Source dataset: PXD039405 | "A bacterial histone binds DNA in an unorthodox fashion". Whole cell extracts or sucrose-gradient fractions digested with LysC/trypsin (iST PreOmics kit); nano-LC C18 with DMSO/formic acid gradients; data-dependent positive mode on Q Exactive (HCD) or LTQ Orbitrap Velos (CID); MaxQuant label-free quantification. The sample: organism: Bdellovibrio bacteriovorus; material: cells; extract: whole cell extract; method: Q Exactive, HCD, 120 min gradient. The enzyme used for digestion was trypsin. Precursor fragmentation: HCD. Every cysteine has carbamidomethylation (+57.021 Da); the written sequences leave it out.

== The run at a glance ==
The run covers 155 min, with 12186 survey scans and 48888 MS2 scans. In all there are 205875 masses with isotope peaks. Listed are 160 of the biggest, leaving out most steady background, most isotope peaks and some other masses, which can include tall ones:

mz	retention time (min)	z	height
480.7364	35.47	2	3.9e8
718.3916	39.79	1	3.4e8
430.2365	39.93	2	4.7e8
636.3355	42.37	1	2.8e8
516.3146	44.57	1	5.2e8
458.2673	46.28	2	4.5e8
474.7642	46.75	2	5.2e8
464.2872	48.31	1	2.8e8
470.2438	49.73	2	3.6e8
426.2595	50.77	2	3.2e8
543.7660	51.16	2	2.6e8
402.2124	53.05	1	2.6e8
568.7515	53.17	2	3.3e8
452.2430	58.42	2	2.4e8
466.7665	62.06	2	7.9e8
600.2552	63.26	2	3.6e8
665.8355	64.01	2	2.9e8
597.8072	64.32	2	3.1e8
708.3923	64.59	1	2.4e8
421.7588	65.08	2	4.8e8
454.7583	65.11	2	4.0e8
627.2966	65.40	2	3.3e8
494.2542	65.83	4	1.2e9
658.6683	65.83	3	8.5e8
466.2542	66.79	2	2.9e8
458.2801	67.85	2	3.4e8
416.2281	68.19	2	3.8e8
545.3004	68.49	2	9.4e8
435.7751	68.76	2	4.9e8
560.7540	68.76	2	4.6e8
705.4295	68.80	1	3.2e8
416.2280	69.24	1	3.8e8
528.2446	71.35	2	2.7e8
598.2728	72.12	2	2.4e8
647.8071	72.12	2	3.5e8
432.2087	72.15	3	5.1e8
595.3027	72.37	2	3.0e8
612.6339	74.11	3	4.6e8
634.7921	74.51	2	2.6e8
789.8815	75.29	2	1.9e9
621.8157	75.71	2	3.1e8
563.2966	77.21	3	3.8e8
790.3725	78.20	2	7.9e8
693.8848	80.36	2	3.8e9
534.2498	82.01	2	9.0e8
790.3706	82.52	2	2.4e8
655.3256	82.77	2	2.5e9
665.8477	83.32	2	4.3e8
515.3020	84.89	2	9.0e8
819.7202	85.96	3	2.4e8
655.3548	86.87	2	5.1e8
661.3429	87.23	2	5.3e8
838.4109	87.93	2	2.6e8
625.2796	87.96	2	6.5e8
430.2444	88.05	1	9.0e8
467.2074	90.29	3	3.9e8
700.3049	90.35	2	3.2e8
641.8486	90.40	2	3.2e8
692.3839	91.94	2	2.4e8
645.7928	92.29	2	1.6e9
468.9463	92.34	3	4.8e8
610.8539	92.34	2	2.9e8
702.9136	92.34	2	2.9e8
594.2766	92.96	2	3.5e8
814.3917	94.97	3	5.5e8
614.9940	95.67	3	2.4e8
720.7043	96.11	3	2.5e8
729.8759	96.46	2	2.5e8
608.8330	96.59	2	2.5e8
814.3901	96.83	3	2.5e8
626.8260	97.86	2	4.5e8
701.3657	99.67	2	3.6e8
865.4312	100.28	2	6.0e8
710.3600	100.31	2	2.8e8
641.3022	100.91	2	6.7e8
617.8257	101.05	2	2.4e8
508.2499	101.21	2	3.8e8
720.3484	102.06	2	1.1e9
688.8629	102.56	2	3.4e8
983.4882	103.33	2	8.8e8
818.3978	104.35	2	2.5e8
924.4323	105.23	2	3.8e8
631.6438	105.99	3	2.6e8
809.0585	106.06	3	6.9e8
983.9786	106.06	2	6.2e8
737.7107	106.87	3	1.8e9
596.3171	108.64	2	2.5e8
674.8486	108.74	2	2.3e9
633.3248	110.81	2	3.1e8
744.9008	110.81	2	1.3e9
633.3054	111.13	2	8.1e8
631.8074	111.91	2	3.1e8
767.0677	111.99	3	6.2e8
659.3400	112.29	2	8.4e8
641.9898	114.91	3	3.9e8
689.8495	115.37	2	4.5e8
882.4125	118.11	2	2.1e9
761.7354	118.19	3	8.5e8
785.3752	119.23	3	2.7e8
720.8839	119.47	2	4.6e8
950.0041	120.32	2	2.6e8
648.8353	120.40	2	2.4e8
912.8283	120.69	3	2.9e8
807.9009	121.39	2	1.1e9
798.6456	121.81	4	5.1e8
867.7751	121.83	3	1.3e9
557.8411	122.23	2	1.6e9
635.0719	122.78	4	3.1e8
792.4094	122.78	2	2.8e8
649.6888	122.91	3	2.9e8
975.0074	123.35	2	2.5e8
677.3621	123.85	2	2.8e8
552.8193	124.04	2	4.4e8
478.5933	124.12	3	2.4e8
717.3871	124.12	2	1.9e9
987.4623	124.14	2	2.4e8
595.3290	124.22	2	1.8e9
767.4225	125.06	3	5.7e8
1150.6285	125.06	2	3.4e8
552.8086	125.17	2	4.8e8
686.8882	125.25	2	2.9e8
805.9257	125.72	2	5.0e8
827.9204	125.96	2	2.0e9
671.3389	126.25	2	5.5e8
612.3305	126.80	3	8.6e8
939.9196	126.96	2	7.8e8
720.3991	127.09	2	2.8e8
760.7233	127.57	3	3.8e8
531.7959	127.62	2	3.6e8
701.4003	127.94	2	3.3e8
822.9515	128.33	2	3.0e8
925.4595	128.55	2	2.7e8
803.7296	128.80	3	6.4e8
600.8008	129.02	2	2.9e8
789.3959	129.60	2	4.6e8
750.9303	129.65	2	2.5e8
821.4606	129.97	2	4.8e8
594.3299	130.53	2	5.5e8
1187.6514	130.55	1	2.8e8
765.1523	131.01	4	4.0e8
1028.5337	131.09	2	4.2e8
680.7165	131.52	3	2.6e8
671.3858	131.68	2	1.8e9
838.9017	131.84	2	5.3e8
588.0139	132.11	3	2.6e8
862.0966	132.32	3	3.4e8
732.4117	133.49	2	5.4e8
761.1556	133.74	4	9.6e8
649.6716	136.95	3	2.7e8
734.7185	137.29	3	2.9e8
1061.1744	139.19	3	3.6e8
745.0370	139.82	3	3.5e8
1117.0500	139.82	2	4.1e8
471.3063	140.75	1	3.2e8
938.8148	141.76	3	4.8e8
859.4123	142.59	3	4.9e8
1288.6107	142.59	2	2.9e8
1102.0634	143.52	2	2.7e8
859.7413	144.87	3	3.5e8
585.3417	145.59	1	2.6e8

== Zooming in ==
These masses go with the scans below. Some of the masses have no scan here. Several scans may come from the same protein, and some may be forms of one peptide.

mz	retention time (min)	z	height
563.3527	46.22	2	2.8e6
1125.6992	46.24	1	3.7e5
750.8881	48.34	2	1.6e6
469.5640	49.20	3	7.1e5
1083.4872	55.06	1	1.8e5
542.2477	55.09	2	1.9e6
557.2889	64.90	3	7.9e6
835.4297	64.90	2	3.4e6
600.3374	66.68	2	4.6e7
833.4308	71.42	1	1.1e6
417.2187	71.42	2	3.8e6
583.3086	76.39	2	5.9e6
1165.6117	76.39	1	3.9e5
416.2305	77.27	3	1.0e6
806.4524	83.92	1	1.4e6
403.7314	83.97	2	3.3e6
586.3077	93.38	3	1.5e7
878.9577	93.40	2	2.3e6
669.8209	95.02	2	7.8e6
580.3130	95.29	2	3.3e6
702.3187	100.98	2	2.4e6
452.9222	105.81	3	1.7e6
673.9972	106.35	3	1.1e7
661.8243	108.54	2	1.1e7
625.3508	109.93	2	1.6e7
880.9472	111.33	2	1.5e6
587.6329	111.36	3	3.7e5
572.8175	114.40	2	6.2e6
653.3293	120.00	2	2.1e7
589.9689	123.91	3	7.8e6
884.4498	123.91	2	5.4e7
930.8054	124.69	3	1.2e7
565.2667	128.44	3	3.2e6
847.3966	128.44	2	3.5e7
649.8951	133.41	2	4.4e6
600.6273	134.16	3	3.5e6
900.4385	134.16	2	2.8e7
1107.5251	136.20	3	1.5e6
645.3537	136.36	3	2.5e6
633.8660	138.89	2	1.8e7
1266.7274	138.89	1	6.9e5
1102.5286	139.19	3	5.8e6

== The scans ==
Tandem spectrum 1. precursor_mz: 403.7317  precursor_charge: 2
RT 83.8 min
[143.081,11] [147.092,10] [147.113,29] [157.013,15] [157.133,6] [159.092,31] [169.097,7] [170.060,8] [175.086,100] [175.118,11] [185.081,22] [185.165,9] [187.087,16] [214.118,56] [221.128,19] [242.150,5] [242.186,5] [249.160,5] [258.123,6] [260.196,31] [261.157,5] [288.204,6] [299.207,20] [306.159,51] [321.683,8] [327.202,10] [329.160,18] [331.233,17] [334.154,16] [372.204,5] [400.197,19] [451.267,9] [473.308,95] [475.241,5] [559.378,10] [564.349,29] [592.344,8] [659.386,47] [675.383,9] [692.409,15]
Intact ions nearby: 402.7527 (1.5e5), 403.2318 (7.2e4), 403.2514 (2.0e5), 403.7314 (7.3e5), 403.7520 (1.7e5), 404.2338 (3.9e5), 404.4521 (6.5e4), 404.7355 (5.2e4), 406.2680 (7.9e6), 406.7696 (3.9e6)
Interpreted peaks:
147.113 y1 +K
260.196 y2 +I
331.233 y3 +A
473.308 y5 +AA
659.386 y6 +W
334.154 b2 +FW
242.186 y2-H2O
321.683 y6-NH3 2+
306.159 a2
143.081 int(AA)
214.118 int(AAA)
258.123 int(WA)
327.202 int(AAAI)
329.160 int(WAA)
400.197 int(WAAA)
159.092 imm. W
Top candidate: FWAAAIK
P(correct): 99%
Source protein: Uncharacterized protein (Bd2436, Q6MKF8)

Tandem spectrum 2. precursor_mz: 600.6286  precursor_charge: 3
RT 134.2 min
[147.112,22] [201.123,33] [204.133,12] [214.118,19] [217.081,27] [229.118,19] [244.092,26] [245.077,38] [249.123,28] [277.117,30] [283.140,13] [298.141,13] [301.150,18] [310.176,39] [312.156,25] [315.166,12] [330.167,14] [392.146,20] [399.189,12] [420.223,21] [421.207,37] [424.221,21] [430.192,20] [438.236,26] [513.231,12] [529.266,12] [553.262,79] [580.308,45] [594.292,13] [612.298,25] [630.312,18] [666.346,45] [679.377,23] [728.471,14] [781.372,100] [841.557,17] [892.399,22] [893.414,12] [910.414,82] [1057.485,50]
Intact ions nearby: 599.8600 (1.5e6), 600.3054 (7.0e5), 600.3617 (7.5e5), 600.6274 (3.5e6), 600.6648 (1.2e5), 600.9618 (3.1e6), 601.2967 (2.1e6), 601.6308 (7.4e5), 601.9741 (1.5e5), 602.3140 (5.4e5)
Interpreted peaks:
147.112 y1 +K
310.176 y2 +Y
438.236 y3 +Q
553.262 y4 +D
666.346 y5 +I
781.372 y6 +D
910.414 y7 +E
1057.485 y8 +F
214.118 b2 +VN
301.150 b3 +S
529.266 b5 +LD
630.312 b6 +T
420.223 y3-H2O
421.207 y3-NH3
892.399 y7-H2O
283.140 b3-H2O
612.298 b6-H2O
201.123 int(SL)
217.081 int(DT)
229.118 int(LD)
244.092 int(DQ)
245.077 int(ED)
249.123 int(FE-CO)
277.117 int(FE)
312.156 int(LDT-H2O)
315.166 int(NSL)
330.167 int(LDT)
392.146 int(FED)
430.192 int(NSLD)
Top candidate: VNSLDTLFEDIDQYK
P(correct): 99%
Source protein: Adventurous gliding motility protein X (aglX, Q6MRA9)

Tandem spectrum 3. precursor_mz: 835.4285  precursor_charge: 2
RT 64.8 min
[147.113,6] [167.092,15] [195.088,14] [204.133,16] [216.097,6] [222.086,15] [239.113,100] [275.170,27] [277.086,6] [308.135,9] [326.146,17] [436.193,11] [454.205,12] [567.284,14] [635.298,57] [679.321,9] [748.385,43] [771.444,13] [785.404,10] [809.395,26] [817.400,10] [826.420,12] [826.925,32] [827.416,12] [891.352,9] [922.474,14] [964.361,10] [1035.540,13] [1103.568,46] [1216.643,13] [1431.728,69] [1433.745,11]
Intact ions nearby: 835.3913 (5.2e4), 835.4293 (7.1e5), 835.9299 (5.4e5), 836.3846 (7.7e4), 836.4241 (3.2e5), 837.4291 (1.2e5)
Interpreted peaks:
147.113 y1 +K
204.133 y2 +G
275.170 y3 +A
635.298 y7
748.385 y8 +L
1103.568 y11 +NQI
1216.643 y12 +I
1431.728 y14 +SQ
239.113 b2 +TH
326.146 b3 +S
454.205 b4 +Q
567.284 b5 +I
809.395 b7 +NQ
922.474 b8 +I
1035.540 b9 +L
308.135 b3-H2O
436.193 b4-H2O
826.420 precursor-H2O 2+
826.925 precursor-NH3 2+
216.097 int(SQ)
Top candidate: THSQINQILSSGEAGK
P(correct): 99%
Source protein: Uncharacterized protein (Bd2436, Q6MKF8)

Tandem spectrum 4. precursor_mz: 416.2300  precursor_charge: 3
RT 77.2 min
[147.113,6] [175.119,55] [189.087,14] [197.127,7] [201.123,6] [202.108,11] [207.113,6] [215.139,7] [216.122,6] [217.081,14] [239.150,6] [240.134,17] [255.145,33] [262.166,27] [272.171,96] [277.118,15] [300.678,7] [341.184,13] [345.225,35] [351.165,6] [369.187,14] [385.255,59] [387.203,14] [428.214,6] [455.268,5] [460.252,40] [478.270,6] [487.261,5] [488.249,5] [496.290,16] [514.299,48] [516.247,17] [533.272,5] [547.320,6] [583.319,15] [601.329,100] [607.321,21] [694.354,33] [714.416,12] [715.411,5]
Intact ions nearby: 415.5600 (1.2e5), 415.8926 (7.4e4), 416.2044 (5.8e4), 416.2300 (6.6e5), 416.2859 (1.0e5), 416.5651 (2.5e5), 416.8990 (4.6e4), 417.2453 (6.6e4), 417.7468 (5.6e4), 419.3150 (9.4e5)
Interpreted peaks:
175.119 y1 +R
272.171 y2 +P
385.255 y3 +I
514.299 y4 +E
601.329 y5 +S
714.416 y6 +L
533.272 b4
255.145 y2-NH3
496.290 y4-H2O
583.319 y5-H2O
239.150 b2-H2O
240.134 b2-NH3
387.203 b3-NH3
516.247 b4-NH3
189.087 int(SE-CO)
201.123 int(LS)
217.081 int(SE)
277.118 int(FE)
Top candidate: QKFELSEIPR
P(correct): 99%
Source protein: Uncharacterized protein (Bd2436, Q6MKF8)

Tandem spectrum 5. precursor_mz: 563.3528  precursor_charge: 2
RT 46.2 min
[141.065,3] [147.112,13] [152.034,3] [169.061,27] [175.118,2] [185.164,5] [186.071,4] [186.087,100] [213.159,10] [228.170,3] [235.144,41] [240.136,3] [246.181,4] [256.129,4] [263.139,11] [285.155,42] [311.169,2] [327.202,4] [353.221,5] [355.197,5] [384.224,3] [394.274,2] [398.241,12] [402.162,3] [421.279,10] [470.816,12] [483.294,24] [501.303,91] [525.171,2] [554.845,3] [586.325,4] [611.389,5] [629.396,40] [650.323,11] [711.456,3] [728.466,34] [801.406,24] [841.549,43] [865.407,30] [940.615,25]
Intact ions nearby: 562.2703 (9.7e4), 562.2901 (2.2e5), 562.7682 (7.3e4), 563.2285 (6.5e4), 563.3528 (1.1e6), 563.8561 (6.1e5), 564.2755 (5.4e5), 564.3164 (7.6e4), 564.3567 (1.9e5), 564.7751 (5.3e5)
Interpreted peaks:
147.112 y1 +K
246.181 y2 +V
501.303 y5 +PGT
629.396 y6 +K
728.466 y7 +V
841.549 y8 +L
421.279 y8 2+
940.615 y9 +V
470.816 y9 2+
186.087 b2 +GQ
285.155 b3 +V
398.241 b4 +L
228.170 y2-H2O
483.294 y5-H2O
611.389 y6-H2O
169.061 b2-NH3
353.221 b7-NH3 2+
554.845 precursor-NH3 2+
185.164 int(VL-CO)
213.159 int(VL)
256.129 int(PGT)
355.197 int(PGTV)
384.224 int(KPGT)
Top candidate: GQVLVKPGTVK
P(correct): 90%
Source protein: Elongation factor Tu (tuf, Q6MJ00)

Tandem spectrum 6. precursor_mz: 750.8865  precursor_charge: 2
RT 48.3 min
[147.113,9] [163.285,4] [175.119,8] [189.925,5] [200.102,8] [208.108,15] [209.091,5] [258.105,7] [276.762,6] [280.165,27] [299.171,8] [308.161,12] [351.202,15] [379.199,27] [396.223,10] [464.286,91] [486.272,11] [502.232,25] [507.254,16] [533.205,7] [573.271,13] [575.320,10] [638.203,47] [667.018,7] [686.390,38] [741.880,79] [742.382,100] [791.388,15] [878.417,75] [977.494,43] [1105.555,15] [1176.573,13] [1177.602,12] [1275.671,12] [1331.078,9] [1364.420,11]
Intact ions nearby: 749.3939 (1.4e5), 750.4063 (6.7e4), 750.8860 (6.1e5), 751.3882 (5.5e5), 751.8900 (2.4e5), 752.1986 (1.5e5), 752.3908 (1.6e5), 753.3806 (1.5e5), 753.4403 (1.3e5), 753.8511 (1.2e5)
Interpreted peaks:
147.113 y1 +K
575.320 y5
791.388 y7 +SE
878.417 y8 +S
977.494 y9 +V
1105.555 y10 +Q
1176.573 y11 +A
1275.671 y12 +V
396.223 b4
208.108 b2-H2O
209.091 b2-NH3
308.161 b3-NH3
379.199 b4-NH3
507.254 b5-NH3
741.880 precursor-H2O 2+
742.382 precursor-NH3 2+
200.102 int(AQ)
299.171 int(VAQ)
Top candidate: QPVAQVSSEQNSVK
P(correct): 99%
Source protein: Uncharacterized protein (Bd2436, Q6MKF8)

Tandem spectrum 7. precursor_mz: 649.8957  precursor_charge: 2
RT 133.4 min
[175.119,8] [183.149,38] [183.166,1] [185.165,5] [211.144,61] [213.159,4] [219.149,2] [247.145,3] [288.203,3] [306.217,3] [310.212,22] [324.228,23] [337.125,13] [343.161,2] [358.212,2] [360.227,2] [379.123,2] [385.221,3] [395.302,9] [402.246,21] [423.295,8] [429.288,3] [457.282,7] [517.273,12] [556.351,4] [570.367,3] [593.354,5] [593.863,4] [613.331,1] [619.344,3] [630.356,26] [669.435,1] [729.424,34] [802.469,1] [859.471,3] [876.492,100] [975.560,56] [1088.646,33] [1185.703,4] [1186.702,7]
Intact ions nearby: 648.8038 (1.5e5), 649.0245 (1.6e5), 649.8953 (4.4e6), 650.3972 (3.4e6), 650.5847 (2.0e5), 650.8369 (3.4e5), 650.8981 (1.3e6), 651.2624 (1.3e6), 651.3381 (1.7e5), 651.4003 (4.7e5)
Interpreted peaks:
175.119 y1 +R
288.203 y2 +I
402.246 y3 +N
517.273 y4 +D
630.356 y5 +L
729.424 y6 +V
876.492 y7 +F
975.560 y8 +V
1088.646 y9 +L
1185.703 y10 +P
593.354 y10 2+
211.144 b2 +LP
324.228 b3 +L
423.295 b4 +V
570.367 b5 +F
669.435 b6 +V
385.221 y3-NH3
613.331 y5-NH3
859.471 y7-NH3
306.217 b3-H2O
183.149 a2
395.302 a4
185.165 int(LV-CO)
213.159 int(LV)
219.149 int(VF-CO)
247.145 int(VF)
310.212 int(PLV)
343.161 int(LDN)
360.227 int(LVF)
457.282 int(PLVF)
556.351 int(PLVFV)
Top candidate: LPLVFVLDNIR
P(correct): 99%
Source protein: Putative tRNA/rRNA methyltransferase (trmH, Q6MMA4)

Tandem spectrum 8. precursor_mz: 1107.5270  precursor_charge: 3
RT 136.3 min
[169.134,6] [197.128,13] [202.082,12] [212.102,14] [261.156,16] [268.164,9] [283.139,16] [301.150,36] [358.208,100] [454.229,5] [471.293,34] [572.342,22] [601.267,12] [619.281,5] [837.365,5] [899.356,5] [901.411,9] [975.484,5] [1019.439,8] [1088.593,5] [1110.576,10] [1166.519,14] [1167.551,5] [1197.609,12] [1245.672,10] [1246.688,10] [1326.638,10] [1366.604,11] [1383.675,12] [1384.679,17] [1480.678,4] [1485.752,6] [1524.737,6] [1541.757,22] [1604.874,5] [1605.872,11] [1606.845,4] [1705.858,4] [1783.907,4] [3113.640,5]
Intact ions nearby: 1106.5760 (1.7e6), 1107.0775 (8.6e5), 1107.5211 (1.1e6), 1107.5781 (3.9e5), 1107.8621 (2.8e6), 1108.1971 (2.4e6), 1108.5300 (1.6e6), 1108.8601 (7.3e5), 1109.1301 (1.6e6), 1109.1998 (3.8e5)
Interpreted peaks:
261.156 y2 +NK
358.208 y3 +P
471.293 y4 +L
572.342 y5 +T
1110.576 y9
1197.609 y10 +S
1326.638 y11 +E
1383.675 y12 +G
1541.757 y14 +GT
1783.907 y16 +EL
202.082 b2 +NS
301.150 b3 +V
901.411 b9
1524.737 y14-NH3
283.139 b3-H2O
169.134 int(VP-CO)
197.128 int(VP)
212.102 int(PN)
268.164 int(PVA)
454.229 int(PVAAD)
601.267 int(PVAADM(ox))
1384.679 y12 isotope
Top candidate: NSVPVAADM(ox)PSSFFAELGTGESYEFVTLPNK
P(correct): 90%
Source protein: Uncharacterized protein (Bd2436, Q6MKF8)

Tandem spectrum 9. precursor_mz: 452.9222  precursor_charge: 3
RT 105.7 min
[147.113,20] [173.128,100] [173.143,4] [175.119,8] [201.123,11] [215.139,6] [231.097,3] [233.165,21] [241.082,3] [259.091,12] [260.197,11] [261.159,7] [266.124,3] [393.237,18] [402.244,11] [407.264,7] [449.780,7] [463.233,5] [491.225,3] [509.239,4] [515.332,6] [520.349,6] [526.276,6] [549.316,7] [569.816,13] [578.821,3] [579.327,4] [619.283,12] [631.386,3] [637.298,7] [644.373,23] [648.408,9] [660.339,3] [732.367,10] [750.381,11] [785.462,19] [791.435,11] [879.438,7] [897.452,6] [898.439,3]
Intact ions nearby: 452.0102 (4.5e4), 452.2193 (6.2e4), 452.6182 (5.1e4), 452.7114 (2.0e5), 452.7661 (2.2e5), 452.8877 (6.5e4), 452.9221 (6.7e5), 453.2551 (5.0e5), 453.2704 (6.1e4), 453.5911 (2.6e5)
Interpreted peaks:
147.113 y1 +K
260.197 y2 +L
407.264 y3 +F
520.349 y4 +L
648.408 y5 +Q
785.462 y6 +H
393.237 y6 2+
449.780 y7 2+ +I
578.821 y9 2+ +EE
201.123 b2 +SL
631.386 y5-NH3
569.816 y9-H2O 2+
173.128 a2
231.097 int(EE-CO)
241.082 int(EE-H2O)
259.091 int(EE)
266.124 int(HQ)
509.239 int(EEIH)
526.276 int(HQLF)
579.327 y9 2+ isotope
Top candidate: SLEEIHQLFLK
P(correct): 99%
Source protein: Putative tRNA/rRNA methyltransferase (trmH, Q6MMA4)
Likely also present: LFEILNR, 2+, precursor 452.77. Ions: y1 175.119, b2 261.159, y3 402.244, y4 515.332, y5 644.373, y6 791.435

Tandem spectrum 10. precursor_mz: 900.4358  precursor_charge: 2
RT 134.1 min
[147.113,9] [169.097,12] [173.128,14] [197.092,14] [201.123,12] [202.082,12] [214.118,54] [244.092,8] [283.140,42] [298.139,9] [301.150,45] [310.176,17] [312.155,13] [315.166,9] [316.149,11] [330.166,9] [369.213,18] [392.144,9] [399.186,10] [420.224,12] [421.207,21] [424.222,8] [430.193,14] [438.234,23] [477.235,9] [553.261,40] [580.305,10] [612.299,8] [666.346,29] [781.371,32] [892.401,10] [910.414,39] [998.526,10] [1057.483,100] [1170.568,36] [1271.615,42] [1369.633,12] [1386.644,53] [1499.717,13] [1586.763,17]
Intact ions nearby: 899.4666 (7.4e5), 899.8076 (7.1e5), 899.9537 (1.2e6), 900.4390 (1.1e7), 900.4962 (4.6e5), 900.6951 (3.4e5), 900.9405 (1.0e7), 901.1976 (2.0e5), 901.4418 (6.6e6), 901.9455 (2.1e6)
The same neutral mass as scan 2, in a different charge state and at about the same time. Shared peaks include that scan's y1, y2, y3, y4, y5, y6, y7 and y8.
Interpreted peaks:
147.113 y1 +K
310.176 y2 +Y
438.234 y3 +Q
553.261 y4 +D
666.346 y5 +I
781.371 y6 +D
910.414 y7 +E
1057.483 y8 +F
1170.568 y9 +L
1271.615 y10 +T
1386.644 y11 +D
1499.717 y12 +L
1586.763 y13 +S
214.118 b2 +VN
301.150 b3 +S
420.224 y3-H2O
421.207 y3-NH3
892.401 y7-H2O
197.092 b2-NH3
283.140 b3-H2O
612.299 b6-H2O
173.128 int(SL-CO)
201.123 int(SL)
202.082 int(NS)
244.092 int(DQ)
298.139 int(SLD-H2O)
312.155 int(LDT-H2O)
315.166 int(NSL)
316.149 int(SLD)
330.166 int(LDT)
392.144 int(FED)
430.193 int(NSLD)
477.235 int(DTLF)
Top candidate: VNSLDTLFEDIDQYK
P(correct): 99%
Source protein: Adventurous gliding motility protein X (aglX, Q6MRA9)

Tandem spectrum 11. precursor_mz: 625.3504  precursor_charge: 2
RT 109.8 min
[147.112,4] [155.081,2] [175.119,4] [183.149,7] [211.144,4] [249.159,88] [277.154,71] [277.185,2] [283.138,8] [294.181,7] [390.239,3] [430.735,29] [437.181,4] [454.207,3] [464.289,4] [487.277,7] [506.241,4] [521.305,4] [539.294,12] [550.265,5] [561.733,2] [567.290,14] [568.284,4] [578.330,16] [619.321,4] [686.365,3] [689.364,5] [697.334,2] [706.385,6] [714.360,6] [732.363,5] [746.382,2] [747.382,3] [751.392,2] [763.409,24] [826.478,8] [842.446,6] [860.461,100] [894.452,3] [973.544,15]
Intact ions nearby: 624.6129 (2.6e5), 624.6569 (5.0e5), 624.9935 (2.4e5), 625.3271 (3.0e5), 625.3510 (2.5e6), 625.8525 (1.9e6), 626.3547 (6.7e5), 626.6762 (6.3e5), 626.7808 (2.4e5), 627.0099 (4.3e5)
Interpreted peaks:
147.112 y1 +K
294.181 y2 +F
464.289 y4 +GI
521.305 y5 +G
578.330 y6 +G
706.385 y7 +Q
763.409 y8 +G
860.461 y9 +P
430.735 y9 2+
973.544 y10 +L
487.277 y10 2+
277.154 b2 +IY
390.239 b3 +L
689.364 y7-NH3
746.382 y8-NH3
249.159 a2
155.081 int(PG)
183.149 int(LP-CO)
211.144 int(LP)
283.138 int(PGQ)
454.207 int(PGQGGG)
Top candidate: IYLPGQGGGIFK
P(correct): 99%
Source protein: Uncharacterized protein (Bd2436, Q6MKF8)

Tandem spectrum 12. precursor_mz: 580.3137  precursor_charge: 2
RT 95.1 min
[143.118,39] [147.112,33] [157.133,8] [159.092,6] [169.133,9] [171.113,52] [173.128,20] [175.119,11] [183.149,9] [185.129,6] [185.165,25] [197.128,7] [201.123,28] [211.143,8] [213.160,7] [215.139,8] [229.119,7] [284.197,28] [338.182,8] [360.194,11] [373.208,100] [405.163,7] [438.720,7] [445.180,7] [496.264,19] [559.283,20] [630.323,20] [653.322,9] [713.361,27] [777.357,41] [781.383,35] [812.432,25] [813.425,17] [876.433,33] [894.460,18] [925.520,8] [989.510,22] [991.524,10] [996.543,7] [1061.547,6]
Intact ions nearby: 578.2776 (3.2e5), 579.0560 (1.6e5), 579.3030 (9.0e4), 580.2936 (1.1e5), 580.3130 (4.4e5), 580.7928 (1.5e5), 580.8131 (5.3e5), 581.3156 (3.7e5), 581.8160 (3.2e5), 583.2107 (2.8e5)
Interpreted peaks:
147.112 y1 +K
373.208 y3 +PE
559.283 y4 +W
630.323 y5 +A
777.357 y6 +M(ox)
876.433 y7 +V
438.720 y7 2+
989.510 y8 +L
171.113 b2 +VA
284.197 b3 +L
713.361 y6-CH4SO
812.432 y7-CH4SO
996.543 y9-CH4SO
143.118 a2
157.133 int(AL-CO)
185.129 int(AL)
185.165 int(LV-CO)
213.160 int(LV)
360.194 int(LVM(ox))
159.092 imm. W
Top candidate: VALVM(ox)AWPEK
P(correct): 99%
Source protein: Uncharacterized protein (Bd2436, Q6MKF8)

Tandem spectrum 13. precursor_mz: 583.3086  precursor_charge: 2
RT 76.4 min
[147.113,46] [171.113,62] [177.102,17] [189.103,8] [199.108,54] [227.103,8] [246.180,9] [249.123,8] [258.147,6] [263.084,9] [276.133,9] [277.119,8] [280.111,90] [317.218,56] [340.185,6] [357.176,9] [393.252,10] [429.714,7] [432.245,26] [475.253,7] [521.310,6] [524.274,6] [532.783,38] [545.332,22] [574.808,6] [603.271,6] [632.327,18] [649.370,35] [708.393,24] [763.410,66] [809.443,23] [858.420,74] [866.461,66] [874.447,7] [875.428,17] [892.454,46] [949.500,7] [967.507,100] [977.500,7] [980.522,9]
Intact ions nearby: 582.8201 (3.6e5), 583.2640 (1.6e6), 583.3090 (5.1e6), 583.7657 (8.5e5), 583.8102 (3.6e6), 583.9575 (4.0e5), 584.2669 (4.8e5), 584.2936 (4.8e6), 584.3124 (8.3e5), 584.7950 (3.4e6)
Interpreted peaks:
147.113 y1 +K
317.218 y3 +GI
432.245 y4 +D
545.332 y5 +I
708.393 y6 +Y
809.443 y7 +T
866.461 y8 +G
967.507 y9 +T
532.783 y10 2+ +P
199.108 b2 +TP
357.176 b4 +TG
949.500 y9-H2O
475.253 y9-H2O 2+
524.274 y10-NH3 2+
603.271 b6-H2O
171.113 a2
Top candidate: TPTGTYIDGIK
P(correct): 99%
Source protein: Uncharacterized protein (Bd2436, Q6MKF8)
Likely also present: AGFENGAQFVK, 2+, precursor 584.29. Ions: y2 246.180, b3 276.133, y3 393.252, y4 521.310, y6 649.370, y7 763.410, y8 892.454

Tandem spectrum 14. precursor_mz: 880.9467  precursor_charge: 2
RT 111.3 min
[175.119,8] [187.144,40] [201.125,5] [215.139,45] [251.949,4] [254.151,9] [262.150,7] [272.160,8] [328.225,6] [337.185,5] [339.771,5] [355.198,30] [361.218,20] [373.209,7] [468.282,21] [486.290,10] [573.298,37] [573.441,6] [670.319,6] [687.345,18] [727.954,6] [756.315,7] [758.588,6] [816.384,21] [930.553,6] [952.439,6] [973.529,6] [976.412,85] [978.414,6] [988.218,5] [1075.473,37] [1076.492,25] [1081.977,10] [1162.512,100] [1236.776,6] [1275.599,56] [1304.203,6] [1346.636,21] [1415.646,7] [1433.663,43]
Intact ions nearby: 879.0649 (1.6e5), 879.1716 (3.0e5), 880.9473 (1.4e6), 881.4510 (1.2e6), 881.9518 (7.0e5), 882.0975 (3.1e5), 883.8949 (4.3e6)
Interpreted peaks:
175.119 y1 +R
262.150 y2 +S
361.218 y3 +V
573.298 y5 +PD
687.345 y6 +N
816.384 y7 +E
976.412 y8 +C
1075.473 y9 +V
1162.512 y10 +S
1275.599 y11 +L
1346.636 y12 +A
1433.663 y13 +S
215.139 b2 +TL
328.225 b3 +I
486.290 b5 +SA
670.319 y6-NH3
1415.646 y13-H2O
468.282 b5-H2O
187.144 a2
201.125 int(IS)
254.151 int(ISA-H2O)
272.160 int(ISA)
Top candidate: TLISALSVCENPDVSR
P(correct): 99%
Source protein: Putative tRNA/rRNA methyltransferase (trmH, Q6MMA4)

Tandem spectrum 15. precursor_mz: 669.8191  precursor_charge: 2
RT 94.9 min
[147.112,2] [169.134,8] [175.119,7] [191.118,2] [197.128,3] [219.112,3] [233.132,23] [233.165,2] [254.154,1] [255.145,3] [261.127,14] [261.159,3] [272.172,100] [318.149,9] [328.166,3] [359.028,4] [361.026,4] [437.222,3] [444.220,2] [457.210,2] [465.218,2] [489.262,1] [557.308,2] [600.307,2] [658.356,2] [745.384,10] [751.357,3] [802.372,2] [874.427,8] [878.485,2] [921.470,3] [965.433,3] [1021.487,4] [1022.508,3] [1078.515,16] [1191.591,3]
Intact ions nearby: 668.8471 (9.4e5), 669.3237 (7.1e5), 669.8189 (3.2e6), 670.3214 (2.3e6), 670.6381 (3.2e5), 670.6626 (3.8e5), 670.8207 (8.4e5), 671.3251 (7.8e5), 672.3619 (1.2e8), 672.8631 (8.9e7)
Interpreted peaks:
175.119 y1 +R
272.172 y2 +P
444.220 y4 +GD
557.308 y5 +I
658.356 y6 +T
745.384 y7 +S
874.427 y8 +E
1021.487 y9 +F
1078.515 y10 +G
1191.591 y11 +L
261.127 b2 +M(ox)L
318.149 b3 +G
465.218 b4 +F
255.145 y2-NH3
197.128 b2-CH4SO
233.132 a2
437.222 a4
Top candidate: M(ox)LGFESTIGDPR
P(correct): 99%
Source protein: Uncharacterized protein (Bd2436, Q6MKF8)

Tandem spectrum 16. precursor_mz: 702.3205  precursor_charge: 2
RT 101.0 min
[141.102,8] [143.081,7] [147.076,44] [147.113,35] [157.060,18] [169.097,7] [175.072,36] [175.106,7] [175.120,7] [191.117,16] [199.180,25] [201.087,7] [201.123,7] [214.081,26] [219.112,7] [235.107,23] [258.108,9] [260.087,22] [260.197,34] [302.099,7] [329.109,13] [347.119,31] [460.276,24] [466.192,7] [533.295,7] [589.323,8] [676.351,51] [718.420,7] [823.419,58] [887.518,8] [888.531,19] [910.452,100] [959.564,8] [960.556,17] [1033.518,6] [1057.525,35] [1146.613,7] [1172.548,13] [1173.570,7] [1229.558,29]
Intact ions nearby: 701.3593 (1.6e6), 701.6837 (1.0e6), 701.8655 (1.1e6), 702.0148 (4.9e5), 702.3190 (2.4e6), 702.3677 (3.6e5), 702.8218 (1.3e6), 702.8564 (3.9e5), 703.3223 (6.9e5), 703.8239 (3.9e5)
Interpreted peaks:
147.113 y1 +K
260.197 y2 +L
460.276 y4 +AE
589.323 y5 +E
676.351 y6 +S
823.419 y7 +F
910.452 y8 +S
1057.525 y9 +F
1172.548 y10 +D
1229.558 y11 +G
175.072 b2 +SS
347.119 b4 +GD
157.060 b2-H2O
214.081 b3-H2O
329.109 b4-H2O
147.076 a2
201.087 int(EA)
235.107 int(FS)
260.087 int(SGD)
Top candidate: SSGDFSFSEAELK
P(correct): 99%
Source protein: Putative tRNA/rRNA methyltransferase (trmH, Q6MMA4)

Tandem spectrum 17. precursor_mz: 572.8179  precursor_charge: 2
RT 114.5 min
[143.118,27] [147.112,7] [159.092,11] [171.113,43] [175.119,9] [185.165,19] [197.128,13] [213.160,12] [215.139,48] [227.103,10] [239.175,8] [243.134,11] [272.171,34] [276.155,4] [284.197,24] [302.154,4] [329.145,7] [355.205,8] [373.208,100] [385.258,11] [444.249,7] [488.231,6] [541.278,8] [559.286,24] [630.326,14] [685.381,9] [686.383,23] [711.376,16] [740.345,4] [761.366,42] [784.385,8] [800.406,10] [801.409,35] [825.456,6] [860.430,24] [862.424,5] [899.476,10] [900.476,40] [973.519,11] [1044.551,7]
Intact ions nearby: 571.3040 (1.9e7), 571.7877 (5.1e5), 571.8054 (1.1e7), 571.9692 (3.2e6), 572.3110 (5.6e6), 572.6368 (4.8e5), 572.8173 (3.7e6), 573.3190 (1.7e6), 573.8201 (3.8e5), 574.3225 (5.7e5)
Interpreted peaks:
147.112 y1 +K
276.155 y2 +E
373.208 y3 +P
559.286 y4 +W
630.326 y5 +A
761.366 y6 +M
860.430 y7 +V
973.519 y8 +L
1044.551 y9 +A
171.113 b2 +VA
284.197 b3 +L
541.278 y4-H2O
143.118 a2
185.165 int(LV-CO)
213.160 int(LV)
227.103 int(PE)
302.154 int(VMA)
488.231 int(VMAW)
159.092 imm. W
Top candidate: VALVMAWPEK via the M+1 peak
P(correct): 99%
Source protein: Uncharacterized protein (Bd2436, Q6MKF8)

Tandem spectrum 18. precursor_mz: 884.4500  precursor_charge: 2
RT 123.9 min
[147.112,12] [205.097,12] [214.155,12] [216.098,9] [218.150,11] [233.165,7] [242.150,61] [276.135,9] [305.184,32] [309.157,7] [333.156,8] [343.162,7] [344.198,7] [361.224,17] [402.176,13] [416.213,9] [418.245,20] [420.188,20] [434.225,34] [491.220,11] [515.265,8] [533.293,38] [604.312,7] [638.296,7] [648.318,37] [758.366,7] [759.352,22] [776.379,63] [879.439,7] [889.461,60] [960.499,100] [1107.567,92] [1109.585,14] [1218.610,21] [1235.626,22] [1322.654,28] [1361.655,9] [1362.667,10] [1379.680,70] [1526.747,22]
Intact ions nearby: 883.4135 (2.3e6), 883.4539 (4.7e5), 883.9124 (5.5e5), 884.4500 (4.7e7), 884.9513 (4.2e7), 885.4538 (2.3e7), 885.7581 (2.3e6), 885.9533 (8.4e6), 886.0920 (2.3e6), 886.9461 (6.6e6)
Interpreted peaks:
147.112 y1 +K
218.150 y2 +A
305.184 y3 +S
434.225 y4 +E
533.293 y5 +V
648.318 y6 +D
776.379 y7 +Q
889.461 y8 +I
960.499 y9 +A
1107.567 y10 +F
1322.654 y12 +SQ
1379.680 y13 +G
1526.747 y14 +F
242.150 b3 +AGI
879.439 b9
416.213 y4-H2O
758.366 y7-H2O
759.352 y7-NH3
1218.610 y11-NH3
515.265 b6-H2O
214.155 a3
205.097 int(FG)
216.098 int(SQ)
276.135 int(QF)
343.162 int(QDV)
420.188 int(FGSQ)
Top candidate: AGIFGSQFAIQDVESAK
P(correct): 99%
Source protein: Uncharacterized protein (Bd2436, Q6MKF8)

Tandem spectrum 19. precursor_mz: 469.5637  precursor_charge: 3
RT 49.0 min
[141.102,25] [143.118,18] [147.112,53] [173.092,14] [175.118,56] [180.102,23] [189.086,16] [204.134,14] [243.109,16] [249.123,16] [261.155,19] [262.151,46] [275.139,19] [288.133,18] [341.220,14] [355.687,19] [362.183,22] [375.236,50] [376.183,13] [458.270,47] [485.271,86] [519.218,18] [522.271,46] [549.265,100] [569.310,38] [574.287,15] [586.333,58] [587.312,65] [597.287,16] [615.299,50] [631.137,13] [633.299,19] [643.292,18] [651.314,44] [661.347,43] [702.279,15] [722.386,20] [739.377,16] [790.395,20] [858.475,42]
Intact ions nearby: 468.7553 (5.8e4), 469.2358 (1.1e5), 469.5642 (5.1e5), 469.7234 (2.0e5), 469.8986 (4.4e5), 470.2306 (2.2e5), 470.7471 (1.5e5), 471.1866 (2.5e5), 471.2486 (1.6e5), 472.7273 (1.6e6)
Interpreted peaks:
175.118 y1 +R
262.151 y2 +S
375.236 y3 +I
522.271 y4 +M(ox)
651.314 y5 +E
243.109 b4 2+
643.292 b6 +GT
458.270 y4-CH4SO
587.312 y5-CH4SO
633.299 y5-H2O
Top candidate: LM(ox)SHGTIEM(ox)ISR
P(correct): 98%
Source protein: Uncharacterized protein (Bd2436, Q6MKF8)

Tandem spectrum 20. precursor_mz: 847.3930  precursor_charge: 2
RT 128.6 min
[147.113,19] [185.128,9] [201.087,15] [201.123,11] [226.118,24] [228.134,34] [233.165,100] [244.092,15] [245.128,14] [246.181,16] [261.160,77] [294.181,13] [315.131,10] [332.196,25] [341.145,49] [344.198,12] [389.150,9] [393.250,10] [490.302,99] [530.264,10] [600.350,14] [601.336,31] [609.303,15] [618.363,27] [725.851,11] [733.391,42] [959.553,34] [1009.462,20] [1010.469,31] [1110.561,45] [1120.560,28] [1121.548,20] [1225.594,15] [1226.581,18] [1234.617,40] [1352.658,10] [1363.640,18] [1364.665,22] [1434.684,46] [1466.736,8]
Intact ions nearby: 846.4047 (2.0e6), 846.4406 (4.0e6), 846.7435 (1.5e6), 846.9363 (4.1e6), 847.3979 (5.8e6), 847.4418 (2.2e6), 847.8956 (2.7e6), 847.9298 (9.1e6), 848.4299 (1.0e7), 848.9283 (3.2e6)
Interpreted peaks:
147.113 y1 +K
294.181 y2 +F
609.303 y4 +WE
1110.561 y9
1225.594 y10 +D
725.851 y12 2+ +PQ
244.092 b2 +EN
341.145 b3 +P
Top candidate: ENPQDPASFVWEFK
P(correct): 99%
Source protein: Uncharacterized protein (Bd2436, Q6MKF8)

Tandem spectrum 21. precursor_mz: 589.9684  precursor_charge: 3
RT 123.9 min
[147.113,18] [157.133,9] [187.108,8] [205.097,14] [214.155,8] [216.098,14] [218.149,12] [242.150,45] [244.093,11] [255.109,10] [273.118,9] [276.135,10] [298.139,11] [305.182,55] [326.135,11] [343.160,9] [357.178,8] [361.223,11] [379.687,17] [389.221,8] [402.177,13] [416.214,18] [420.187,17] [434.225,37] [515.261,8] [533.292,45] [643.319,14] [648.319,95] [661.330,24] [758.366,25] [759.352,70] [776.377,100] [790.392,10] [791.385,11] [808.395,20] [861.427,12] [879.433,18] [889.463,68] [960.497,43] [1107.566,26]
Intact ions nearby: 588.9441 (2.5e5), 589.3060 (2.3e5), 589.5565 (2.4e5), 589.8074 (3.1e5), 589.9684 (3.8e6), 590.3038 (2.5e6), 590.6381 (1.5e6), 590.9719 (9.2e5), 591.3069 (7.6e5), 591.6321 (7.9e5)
The same neutral mass as scan 18, at another charge and at about the same time. Shared peaks include scan 18's y3, y4, y5, y6, y7, y8, y9 and y10.
Interpreted peaks:
147.113 y1 +K
218.149 y2 +A
305.182 y3 +S
434.225 y4 +E
533.292 y5 +V
648.319 y6 +D
776.377 y7 +Q
889.463 y8 +I
960.497 y9 +A
1107.566 y10 +F
242.150 b3 +AGI
389.221 b4 +F
661.330 b7 +GSQ
808.395 b8 +F
879.433 b9 +A
416.214 y4-H2O
758.366 y7-H2O
759.352 y7-NH3
379.687 y7-H2O 2+
515.261 b6-H2O
643.319 b7-H2O
790.392 b8-H2O
861.427 b9-H2O
214.155 a3
361.223 a4
205.097 int(FG)
216.098 int(SQ)
244.093 int(QD)
255.109 int(GSQ-H2O)
273.118 int(GSQ)
276.135 int(QF)
343.160 int(QDV)
357.178 int(IQD)
420.187 int(FGSQ)
Top candidate: AGIFGSQFAIQDVESAK
P(correct): 99%
Source protein: Uncharacterized protein (Bd2436, Q6MKF8)

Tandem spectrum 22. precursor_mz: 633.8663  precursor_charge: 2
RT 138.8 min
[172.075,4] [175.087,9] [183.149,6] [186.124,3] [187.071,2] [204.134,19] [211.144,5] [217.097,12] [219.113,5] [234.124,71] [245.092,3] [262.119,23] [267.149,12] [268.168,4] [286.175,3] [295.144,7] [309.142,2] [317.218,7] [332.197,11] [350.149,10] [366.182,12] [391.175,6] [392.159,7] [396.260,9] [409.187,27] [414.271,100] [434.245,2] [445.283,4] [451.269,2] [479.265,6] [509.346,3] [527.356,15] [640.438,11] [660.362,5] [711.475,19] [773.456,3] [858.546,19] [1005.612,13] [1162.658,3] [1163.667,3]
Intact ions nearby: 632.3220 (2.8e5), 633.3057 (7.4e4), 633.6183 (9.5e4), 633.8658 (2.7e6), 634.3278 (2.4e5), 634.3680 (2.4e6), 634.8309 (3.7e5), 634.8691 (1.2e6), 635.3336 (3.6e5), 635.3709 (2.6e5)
Interpreted peaks:
204.134 y2 +GK
317.218 y3 +L
414.271 y4 +P
527.356 y5 +L
640.438 y6 +L
711.475 y7 +A
858.546 y8 +F
1005.612 y9 +F
262.119 b2 +NF
409.187 b3 +F
186.124 y2-H2O
396.260 y4-H2O
245.092 b2-NH3
391.175 b3-H2O
392.159 b3-NH3
234.124 a2
183.149 int(LP-CO)
211.144 int(LP)
219.113 int(FA)
267.149 int(FF-CO)
268.168 int(PLG)
295.144 int(FF)
332.197 int(FAL)
366.182 int(FFA)
445.283 int(FALL)
479.265 int(FFAL)
Top candidate: NFFFALLPLGK
P(correct): 99%
Source protein: Uncharacterized protein (Bd2436, Q6MKF8)

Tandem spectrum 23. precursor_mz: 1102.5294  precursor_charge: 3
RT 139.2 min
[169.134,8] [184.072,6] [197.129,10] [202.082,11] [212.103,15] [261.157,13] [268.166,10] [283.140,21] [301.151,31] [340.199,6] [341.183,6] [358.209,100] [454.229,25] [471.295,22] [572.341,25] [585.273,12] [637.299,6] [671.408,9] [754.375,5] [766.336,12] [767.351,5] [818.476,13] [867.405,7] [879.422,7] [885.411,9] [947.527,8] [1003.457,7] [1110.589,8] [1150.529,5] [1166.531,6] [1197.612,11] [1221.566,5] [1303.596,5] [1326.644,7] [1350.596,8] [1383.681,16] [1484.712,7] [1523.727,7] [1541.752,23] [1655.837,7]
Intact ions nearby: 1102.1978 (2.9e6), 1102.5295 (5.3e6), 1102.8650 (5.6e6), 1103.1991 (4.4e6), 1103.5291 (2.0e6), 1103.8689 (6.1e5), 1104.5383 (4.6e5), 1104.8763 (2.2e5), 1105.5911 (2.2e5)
Interpreted peaks:
261.157 y2 +NK
358.209 y3 +P
471.295 y4 +L
572.341 y5 +T
671.408 y6 +V
818.476 y7 +F
947.527 y8 +E
1110.589 y9 +Y
1197.612 y10 +S
1326.644 y11 +E
1383.681 y12 +G
1484.712 y13 +T
1541.752 y14 +G
202.082 b2 +NS
301.151 b3 +V
754.375 b8
885.411 b9 +M
1303.596 b13
340.199 y3-H2O
341.183 y3-NH3
1523.727 y14-H2O
184.072 b2-H2O
283.140 b3-H2O
867.405 b9-H2O
169.134 int(VP-CO)
197.129 int(VP)
212.103 int(PN)
268.166 int(PVA)
454.229 int(PVAAD)
585.273 int(PVAADM)
637.299 int(PSSFFA)
Top candidate: NSVPVAADMPSSFFAELGTGESYEFVTLPNK via the M+1 peak
P(correct): 99%
Source protein: Uncharacterized protein (Bd2436, Q6MKF8)

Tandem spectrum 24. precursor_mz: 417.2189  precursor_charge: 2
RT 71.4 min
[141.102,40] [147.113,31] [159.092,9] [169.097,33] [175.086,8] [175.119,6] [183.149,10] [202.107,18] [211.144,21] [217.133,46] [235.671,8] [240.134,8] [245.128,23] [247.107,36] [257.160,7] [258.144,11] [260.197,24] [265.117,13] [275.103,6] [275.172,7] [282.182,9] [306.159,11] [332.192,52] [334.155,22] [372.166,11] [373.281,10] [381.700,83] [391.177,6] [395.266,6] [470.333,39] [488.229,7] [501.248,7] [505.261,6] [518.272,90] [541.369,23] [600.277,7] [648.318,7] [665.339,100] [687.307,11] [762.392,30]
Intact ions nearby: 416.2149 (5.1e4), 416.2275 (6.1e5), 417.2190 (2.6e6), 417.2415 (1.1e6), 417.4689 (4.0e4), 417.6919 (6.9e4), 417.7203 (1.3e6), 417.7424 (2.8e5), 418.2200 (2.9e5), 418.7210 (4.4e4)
Interpreted peaks:
147.113 y1 +K
275.172 y2 +Q
332.192 y3 +G
518.272 y4 +W
665.339 y5 +F
762.392 y6 +P
381.700 y6 2+
169.097 b2 +AP
257.160 y2-H2O
258.144 y2-NH3
501.248 y4-NH3
648.318 y5-NH3
141.102 a2
217.133 int(PF-CO)
245.128 int(PF)
306.159 int(FW-CO)
334.155 int(FW)
372.166 int(WGQ)
391.177 int(FWG)
488.229 int(PFWG)
159.092 imm. W
Top candidate: APFWGQK
P(correct): 99%
Source protein: Uncharacterized protein (Bd2436, Q6MKF8)

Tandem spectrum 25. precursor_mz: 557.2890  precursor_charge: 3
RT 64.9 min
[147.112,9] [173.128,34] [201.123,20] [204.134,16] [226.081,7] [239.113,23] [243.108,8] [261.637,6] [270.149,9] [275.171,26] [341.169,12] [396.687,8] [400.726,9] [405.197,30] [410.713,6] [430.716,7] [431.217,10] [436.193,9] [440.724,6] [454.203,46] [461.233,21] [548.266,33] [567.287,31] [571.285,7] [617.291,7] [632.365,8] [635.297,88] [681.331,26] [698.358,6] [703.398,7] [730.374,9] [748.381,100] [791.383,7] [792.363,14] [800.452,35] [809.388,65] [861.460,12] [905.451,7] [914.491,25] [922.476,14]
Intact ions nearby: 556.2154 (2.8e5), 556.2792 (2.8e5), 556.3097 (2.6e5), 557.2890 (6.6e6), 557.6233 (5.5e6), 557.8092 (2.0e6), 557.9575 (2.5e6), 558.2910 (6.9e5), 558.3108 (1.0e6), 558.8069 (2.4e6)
Same neutral mass as scan 3, at another charge and at about the same time. The peaks in common include that scan's b5, b7, b8, y1, y2, y3, y7 and y8.
Interpreted peaks:
147.112 y1 +K
204.134 y2 +G
275.171 y3 +A
461.233 y5 +GE
548.266 y6 +S
635.297 y7 +S
748.381 y8 +L
861.460 y9 +I
239.113 b2 +TH
454.203 b4 +SQ
567.287 b5 +I
681.331 b6 +N
341.169 b6 2+
809.388 b7 +Q
405.197 b7 2+
922.476 b8 +I
617.291 y7-H2O
730.374 y8-H2O
436.193 b4-H2O
791.383 b7-H2O
792.363 b7-NH3
396.687 b7-NH3 2+
905.451 b8-NH3
173.128 int(LS-CO)
201.123 int(LS)
243.108 int(NQ)
Top candidate: THSQINQILSSGEAGK
P(correct): 99%
Source protein: Uncharacterized protein (Bd2436, Q6MKF8)

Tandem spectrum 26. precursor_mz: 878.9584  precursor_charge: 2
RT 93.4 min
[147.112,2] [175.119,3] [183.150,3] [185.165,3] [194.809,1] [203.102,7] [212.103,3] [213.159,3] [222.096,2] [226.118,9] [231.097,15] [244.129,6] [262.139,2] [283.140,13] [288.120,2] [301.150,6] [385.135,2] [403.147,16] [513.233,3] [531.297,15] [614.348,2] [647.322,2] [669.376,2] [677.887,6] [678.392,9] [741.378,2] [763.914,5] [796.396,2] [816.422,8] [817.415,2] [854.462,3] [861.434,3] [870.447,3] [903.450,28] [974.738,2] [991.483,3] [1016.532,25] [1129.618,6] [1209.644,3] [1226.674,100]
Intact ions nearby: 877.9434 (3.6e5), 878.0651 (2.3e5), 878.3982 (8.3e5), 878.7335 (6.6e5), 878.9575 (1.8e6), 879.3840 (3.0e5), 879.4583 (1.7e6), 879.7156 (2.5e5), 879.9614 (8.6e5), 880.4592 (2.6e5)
Interpreted peaks:
175.119 y1 +R
816.422 y7
903.450 y8 +S
1016.532 y9 +L
1129.618 y10 +I
1226.674 y11 +P
677.887 y12 2+ +K
763.914 y14 2+ +GD
231.097 b2 +TE
288.120 b3 +G
403.147 b4 +D
741.378 b7 +KPI
854.462 b8 +L
1209.644 y11-NH3
669.376 y12-NH3 2+
385.135 b4-H2O
513.233 b5-H2O
203.102 a2
870.447 precursor-NH3 2+
244.129 int(DK)
301.150 int(GDK)
678.392 y12 2+ isotope
Top candidate: TEGDKPILSGIDNLER
P(correct): 99%
Source protein: Adventurous gliding motility protein X (aglX, Q6MRA9)

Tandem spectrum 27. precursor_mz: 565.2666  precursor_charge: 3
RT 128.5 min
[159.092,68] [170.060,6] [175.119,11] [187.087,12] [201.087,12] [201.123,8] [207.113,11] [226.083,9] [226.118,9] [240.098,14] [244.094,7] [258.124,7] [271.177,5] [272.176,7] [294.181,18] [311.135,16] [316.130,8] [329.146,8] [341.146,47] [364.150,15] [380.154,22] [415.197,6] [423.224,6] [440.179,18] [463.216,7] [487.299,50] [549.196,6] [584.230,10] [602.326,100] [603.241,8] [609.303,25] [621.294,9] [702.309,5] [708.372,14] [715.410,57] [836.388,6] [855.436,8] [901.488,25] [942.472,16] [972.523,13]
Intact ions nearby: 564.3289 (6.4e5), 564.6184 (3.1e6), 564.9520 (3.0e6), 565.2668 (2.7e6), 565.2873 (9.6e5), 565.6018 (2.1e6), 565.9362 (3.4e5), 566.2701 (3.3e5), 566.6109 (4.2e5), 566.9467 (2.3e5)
Same neutral mass as scan 20, at another charge and at about the same time. Shared peaks include scan 20's b2, b3, y2 and y4.
Interpreted peaks:
294.181 y2 +FK
423.224 y3 +E
609.303 y4 +W
708.372 y5 +V
855.436 y6 +F
942.472 y7 +S
244.094 b2 +EN
341.146 b3 +P
584.230 b5 +QD
226.083 b2-H2O
415.197 int(VWE)
159.092 imm. W
Top candidate: ENPQDPASFVWEFK
P(correct): 99%
Source protein: Uncharacterized protein (Bd2436, Q6MKF8)
Likely also present: EQAEYVAWLDAQLR, 3+, precursor 564.62. Ions: y1 175.119, b3 329.146, y4 487.299, y5 602.326, y6 715.410, y7 901.488, y8 972.523

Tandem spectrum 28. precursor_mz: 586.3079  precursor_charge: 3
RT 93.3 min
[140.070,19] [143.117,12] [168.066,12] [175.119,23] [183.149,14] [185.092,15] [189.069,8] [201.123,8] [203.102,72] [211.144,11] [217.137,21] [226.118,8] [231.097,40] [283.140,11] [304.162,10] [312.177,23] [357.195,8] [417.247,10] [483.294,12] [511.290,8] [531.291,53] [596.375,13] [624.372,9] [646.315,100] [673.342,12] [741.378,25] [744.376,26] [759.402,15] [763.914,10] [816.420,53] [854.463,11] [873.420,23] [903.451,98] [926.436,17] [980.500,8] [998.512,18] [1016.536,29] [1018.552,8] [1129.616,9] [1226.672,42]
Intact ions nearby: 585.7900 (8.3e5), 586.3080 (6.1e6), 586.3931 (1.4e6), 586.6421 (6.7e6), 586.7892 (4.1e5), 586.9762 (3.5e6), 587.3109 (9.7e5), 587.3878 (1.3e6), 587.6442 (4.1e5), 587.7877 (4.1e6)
The same neutral mass as scan 26, at another charge and at about the same time. Recurring here: scan 26's b8, y1, y7, y8, y9, y10, y11 and y14 2+.
Interpreted peaks:
175.119 y1 +R
304.162 y2 +E
417.247 y3 +L
531.291 y4 +N
646.315 y5 +D
759.402 y6 +I
816.420 y7 +G
903.451 y8 +S
1016.536 y9 +L
1129.616 y10 +I
1226.672 y11 +P
763.914 y14 2+ +GDK
231.097 b2 +TE
741.378 b7
854.463 b8 +L
998.512 b10 +SG
980.500 b10-H2O
203.102 a2
183.149 int(PI-CO)
201.123 int(LS)
211.144 int(PI)
Top candidate: TEGDKPILSGIDNLER
P(correct): 99%
Source protein: Adventurous gliding motility protein X (aglX, Q6MRA9)

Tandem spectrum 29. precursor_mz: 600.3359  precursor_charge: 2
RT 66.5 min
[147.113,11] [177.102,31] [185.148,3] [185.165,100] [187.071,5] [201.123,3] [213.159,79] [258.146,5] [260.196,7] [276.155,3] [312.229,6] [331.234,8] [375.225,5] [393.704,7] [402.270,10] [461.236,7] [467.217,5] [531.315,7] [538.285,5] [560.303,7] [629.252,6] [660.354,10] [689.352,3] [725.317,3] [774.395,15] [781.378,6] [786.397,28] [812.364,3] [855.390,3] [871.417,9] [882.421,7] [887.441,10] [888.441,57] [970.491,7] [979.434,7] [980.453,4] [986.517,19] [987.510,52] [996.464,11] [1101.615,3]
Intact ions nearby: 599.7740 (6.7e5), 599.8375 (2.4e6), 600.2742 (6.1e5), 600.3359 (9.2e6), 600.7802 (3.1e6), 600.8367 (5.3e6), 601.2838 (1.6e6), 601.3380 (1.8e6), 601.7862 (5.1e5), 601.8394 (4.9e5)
Interpreted peaks:
147.113 y1 +K
260.196 y2 +L
331.234 y3 +A
402.270 y4 +A
531.315 y5 +E
660.354 y6 +E
774.395 y7 +N
888.441 y8 +N
987.510 y9 +V
213.159 b2 +VL
312.229 b3 +V
871.417 y8-NH3
970.491 y9-NH3
781.378 b7-NH3
185.165 a2
Top candidate: VLVNNEEAALK
P(correct): 99%
Source protein: Uncharacterized protein (Bd2436, Q6MKF8)
Likely also present: GFNTDQYVEK, 2+, precursor 600.78. Ions: y2 276.155, y3 375.225, y4 538.285, y7 882.421, y8 996.464

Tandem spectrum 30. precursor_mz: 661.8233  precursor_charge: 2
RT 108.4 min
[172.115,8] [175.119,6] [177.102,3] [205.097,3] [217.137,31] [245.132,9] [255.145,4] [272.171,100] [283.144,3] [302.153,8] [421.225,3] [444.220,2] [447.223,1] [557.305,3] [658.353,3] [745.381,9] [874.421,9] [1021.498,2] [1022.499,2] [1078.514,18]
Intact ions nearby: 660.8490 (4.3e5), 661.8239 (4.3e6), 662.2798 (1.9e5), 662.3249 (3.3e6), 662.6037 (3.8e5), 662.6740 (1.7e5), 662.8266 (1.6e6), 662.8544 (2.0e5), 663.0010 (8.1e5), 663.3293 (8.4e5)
Relative to scan 15, this peptide measures about 15.99 Da lighter. Shared peaks include scan 15's y2, y4, y5, y6, y7, y8, y9 and y10. Shifted by that mass: scan 15's b2 to 245.132, b3 to 302.153.
Interpreted peaks:
175.119 y1 +R
272.171 y2 +P
444.220 y4 +GD
557.305 y5 +I
658.353 y6 +T
745.381 y7 +S
874.421 y8 +E
1021.498 y9 +F
1078.514 y10 +G
245.132 b2 +ML
302.153 b3 +G
255.145 y2-NH3
217.137 a2
177.102 int(GF-CO)
205.097 int(GF)
447.223 int(LGFE)
1022.499 y9 isotope
Top candidate: MLGFESTIGDPR
P(correct): 99%
Source protein: Uncharacterized protein (Bd2436, Q6MKF8)

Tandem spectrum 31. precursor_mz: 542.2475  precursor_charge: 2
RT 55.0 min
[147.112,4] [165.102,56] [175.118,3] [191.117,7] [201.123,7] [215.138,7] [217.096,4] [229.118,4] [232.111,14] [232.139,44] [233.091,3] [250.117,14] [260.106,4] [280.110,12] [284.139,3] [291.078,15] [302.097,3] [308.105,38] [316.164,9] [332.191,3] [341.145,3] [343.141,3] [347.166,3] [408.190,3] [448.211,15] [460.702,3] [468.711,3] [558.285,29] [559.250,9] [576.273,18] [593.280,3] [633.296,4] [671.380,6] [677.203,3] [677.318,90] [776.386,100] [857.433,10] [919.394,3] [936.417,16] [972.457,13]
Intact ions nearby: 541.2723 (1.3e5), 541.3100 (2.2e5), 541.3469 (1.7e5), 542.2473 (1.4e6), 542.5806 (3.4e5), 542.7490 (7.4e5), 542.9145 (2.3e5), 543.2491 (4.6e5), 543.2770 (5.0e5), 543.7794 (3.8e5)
Interpreted peaks:
175.118 y1 +R
232.139 y2 +G
347.166 y3 +D
448.211 y4 +T
576.273 y5 +Q
677.318 y6 +T
776.386 y7 +V
936.417 y8 +C
468.711 y8 2+
308.105 b2 +FC
919.394 y8-NH3
280.110 a2
201.123 int(VT)
232.111 int(CV-CO)
260.106 int(CV)
Top candidate: FCVTQTDGR
P(correct): 99%
Source protein: Uncharacterized protein (Bd2436, Q6MKF8)

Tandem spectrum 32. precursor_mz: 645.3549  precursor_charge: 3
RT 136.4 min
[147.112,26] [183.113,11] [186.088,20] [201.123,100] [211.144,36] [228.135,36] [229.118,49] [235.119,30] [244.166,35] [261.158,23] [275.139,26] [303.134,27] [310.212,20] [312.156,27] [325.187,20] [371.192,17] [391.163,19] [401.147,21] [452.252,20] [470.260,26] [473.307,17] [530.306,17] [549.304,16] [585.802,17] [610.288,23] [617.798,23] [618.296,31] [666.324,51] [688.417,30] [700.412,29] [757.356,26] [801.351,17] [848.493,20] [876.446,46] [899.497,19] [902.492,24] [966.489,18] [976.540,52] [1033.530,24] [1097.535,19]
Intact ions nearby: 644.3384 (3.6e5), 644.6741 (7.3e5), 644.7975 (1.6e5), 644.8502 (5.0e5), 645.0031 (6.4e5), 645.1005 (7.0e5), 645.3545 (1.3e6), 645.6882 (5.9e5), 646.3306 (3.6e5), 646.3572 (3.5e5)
Interpreted peaks:
147.112 y1 +K
473.307 y4 +NIV
848.493 y7 +DFL
976.540 y9 +GA
371.192 b3 +QEI
470.260 b4 +V
902.492 y8-NH3
452.252 b4-H2O
Top candidate: QEIVLNNFGADFLNIVK
P(correct): 70%
Lower-ranked matches: anything else (prob. 30%)
Source protein: Adventurous gliding motility protein X (aglX, Q6MRA9), if the peptide is right

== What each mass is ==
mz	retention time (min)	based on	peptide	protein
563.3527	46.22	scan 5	GQVLVKPGTVK	tuf
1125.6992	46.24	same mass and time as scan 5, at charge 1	GQVLVKPGTVK	tuf
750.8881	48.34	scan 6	QPVAQVSSEQNSVK	Uncharacterized protein (Q6MKF8)
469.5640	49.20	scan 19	LM(ox)SHGTIEM(ox)ISR	Uncharacterized protein (Q6MKF8)
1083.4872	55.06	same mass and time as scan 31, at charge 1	FCVTQTDGR	Uncharacterized protein (Q6MKF8)
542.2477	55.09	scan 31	FCVTQTDGR	Uncharacterized protein (Q6MKF8)
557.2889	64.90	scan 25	THSQINQILSSGEAGK	Uncharacterized protein (Q6MKF8)
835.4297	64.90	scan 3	THSQINQILSSGEAGK	Uncharacterized protein (Q6MKF8)
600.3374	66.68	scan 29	VLVNNEEAALK	Uncharacterized protein (Q6MKF8)
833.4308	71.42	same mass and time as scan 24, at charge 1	APFWGQK	Uncharacterized protein (Q6MKF8)
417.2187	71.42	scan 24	APFWGQK	Uncharacterized protein (Q6MKF8)
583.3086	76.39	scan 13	TPTGTYIDGIK	Uncharacterized protein (Q6MKF8)
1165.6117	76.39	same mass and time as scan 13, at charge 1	TPTGTYIDGIK	Uncharacterized protein (Q6MKF8)
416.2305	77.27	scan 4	QKFELSEIPR	Uncharacterized protein (Q6MKF8)
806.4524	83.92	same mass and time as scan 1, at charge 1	FWAAAIK	Uncharacterized protein (Q6MKF8)
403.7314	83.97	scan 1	FWAAAIK	Uncharacterized protein (Q6MKF8)
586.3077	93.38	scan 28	TEGDKPILSGIDNLER	aglX
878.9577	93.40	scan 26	TEGDKPILSGIDNLER	aglX
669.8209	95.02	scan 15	M(ox)LGFESTIGDPR	Uncharacterized protein (Q6MKF8)
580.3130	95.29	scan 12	VALVM(ox)AWPEK	Uncharacterized protein (Q6MKF8)
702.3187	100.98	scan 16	SSGDFSFSEAELK	trmH
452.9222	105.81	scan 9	SLEEIHQLFLK	trmH
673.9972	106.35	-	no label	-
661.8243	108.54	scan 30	MLGFESTIGDPR	Uncharacterized protein (Q6MKF8)
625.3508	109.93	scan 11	IYLPGQGGGIFK	Uncharacterized protein (Q6MKF8)
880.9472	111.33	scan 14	TLISALSVCENPDVSR	trmH
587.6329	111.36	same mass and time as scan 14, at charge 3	TLISALSVCENPDVSR	trmH
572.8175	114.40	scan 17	VALVMAWPEK via the M+1 peak	Uncharacterized protein (Q6MKF8)
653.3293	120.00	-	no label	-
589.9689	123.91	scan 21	AGIFGSQFAIQDVESAK	Uncharacterized protein (Q6MKF8)
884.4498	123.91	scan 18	AGIFGSQFAIQDVESAK	Uncharacterized protein (Q6MKF8)
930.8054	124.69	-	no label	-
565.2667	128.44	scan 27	ENPQDPASFVWEFK	Uncharacterized protein (Q6MKF8)
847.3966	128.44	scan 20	ENPQDPASFVWEFK	Uncharacterized protein (Q6MKF8)
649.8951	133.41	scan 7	LPLVFVLDNIR	trmH
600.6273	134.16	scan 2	VNSLDTLFEDIDQYK	aglX
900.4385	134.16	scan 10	VNSLDTLFEDIDQYK	aglX
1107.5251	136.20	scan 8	NSVPVAADM(ox)PSSFFAELGTGESYEFVTLPNK	Uncharacterized protein (Q6MKF8)
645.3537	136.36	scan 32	QEIVLNNFGADFLNIVK (uncertain)	aglX, if the peptide is right
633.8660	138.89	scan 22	NFFFALLPLGK	Uncharacterized protein (Q6MKF8)
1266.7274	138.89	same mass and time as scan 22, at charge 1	NFFFALLPLGK	Uncharacterized protein (Q6MKF8)
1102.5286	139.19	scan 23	NSVPVAADMPSSFFAELGTGESYEFVTLPNK via the M+1 peak	Uncharacterized protein (Q6MKF8)

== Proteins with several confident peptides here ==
- Scans 1, 3, 4, 6, 8, 11, 12, 13, 15, 17, 18, 19, 20, 21, 22, 23, 24, 25, 27, 29, 30 and 31: 16 peptides of Uncharacterized protein (Bd2436, Q6MKF8). These scans cover residues 114-162, 204-227, 232-240, 273-314, 356-367, 369-375, 381-402, 413-423 and 429-456 of its 699 residues.
- Scans 2, 10, 26 and 28: 2 peptides of Adventurous gliding motility protein X (aglX, Q6MRA9). These scans cover residues 74-88 and 115-130 of its 245 residues. Scan 32 may belong here too.
- Scans 7, 9, 14 and 16: 4 peptides of Putative tRNA/rRNA methyltransferase (trmH, Q6MMA4). These scans cover residues 10-20, 24-36, 40-55 and 106-116 of its 258 residues.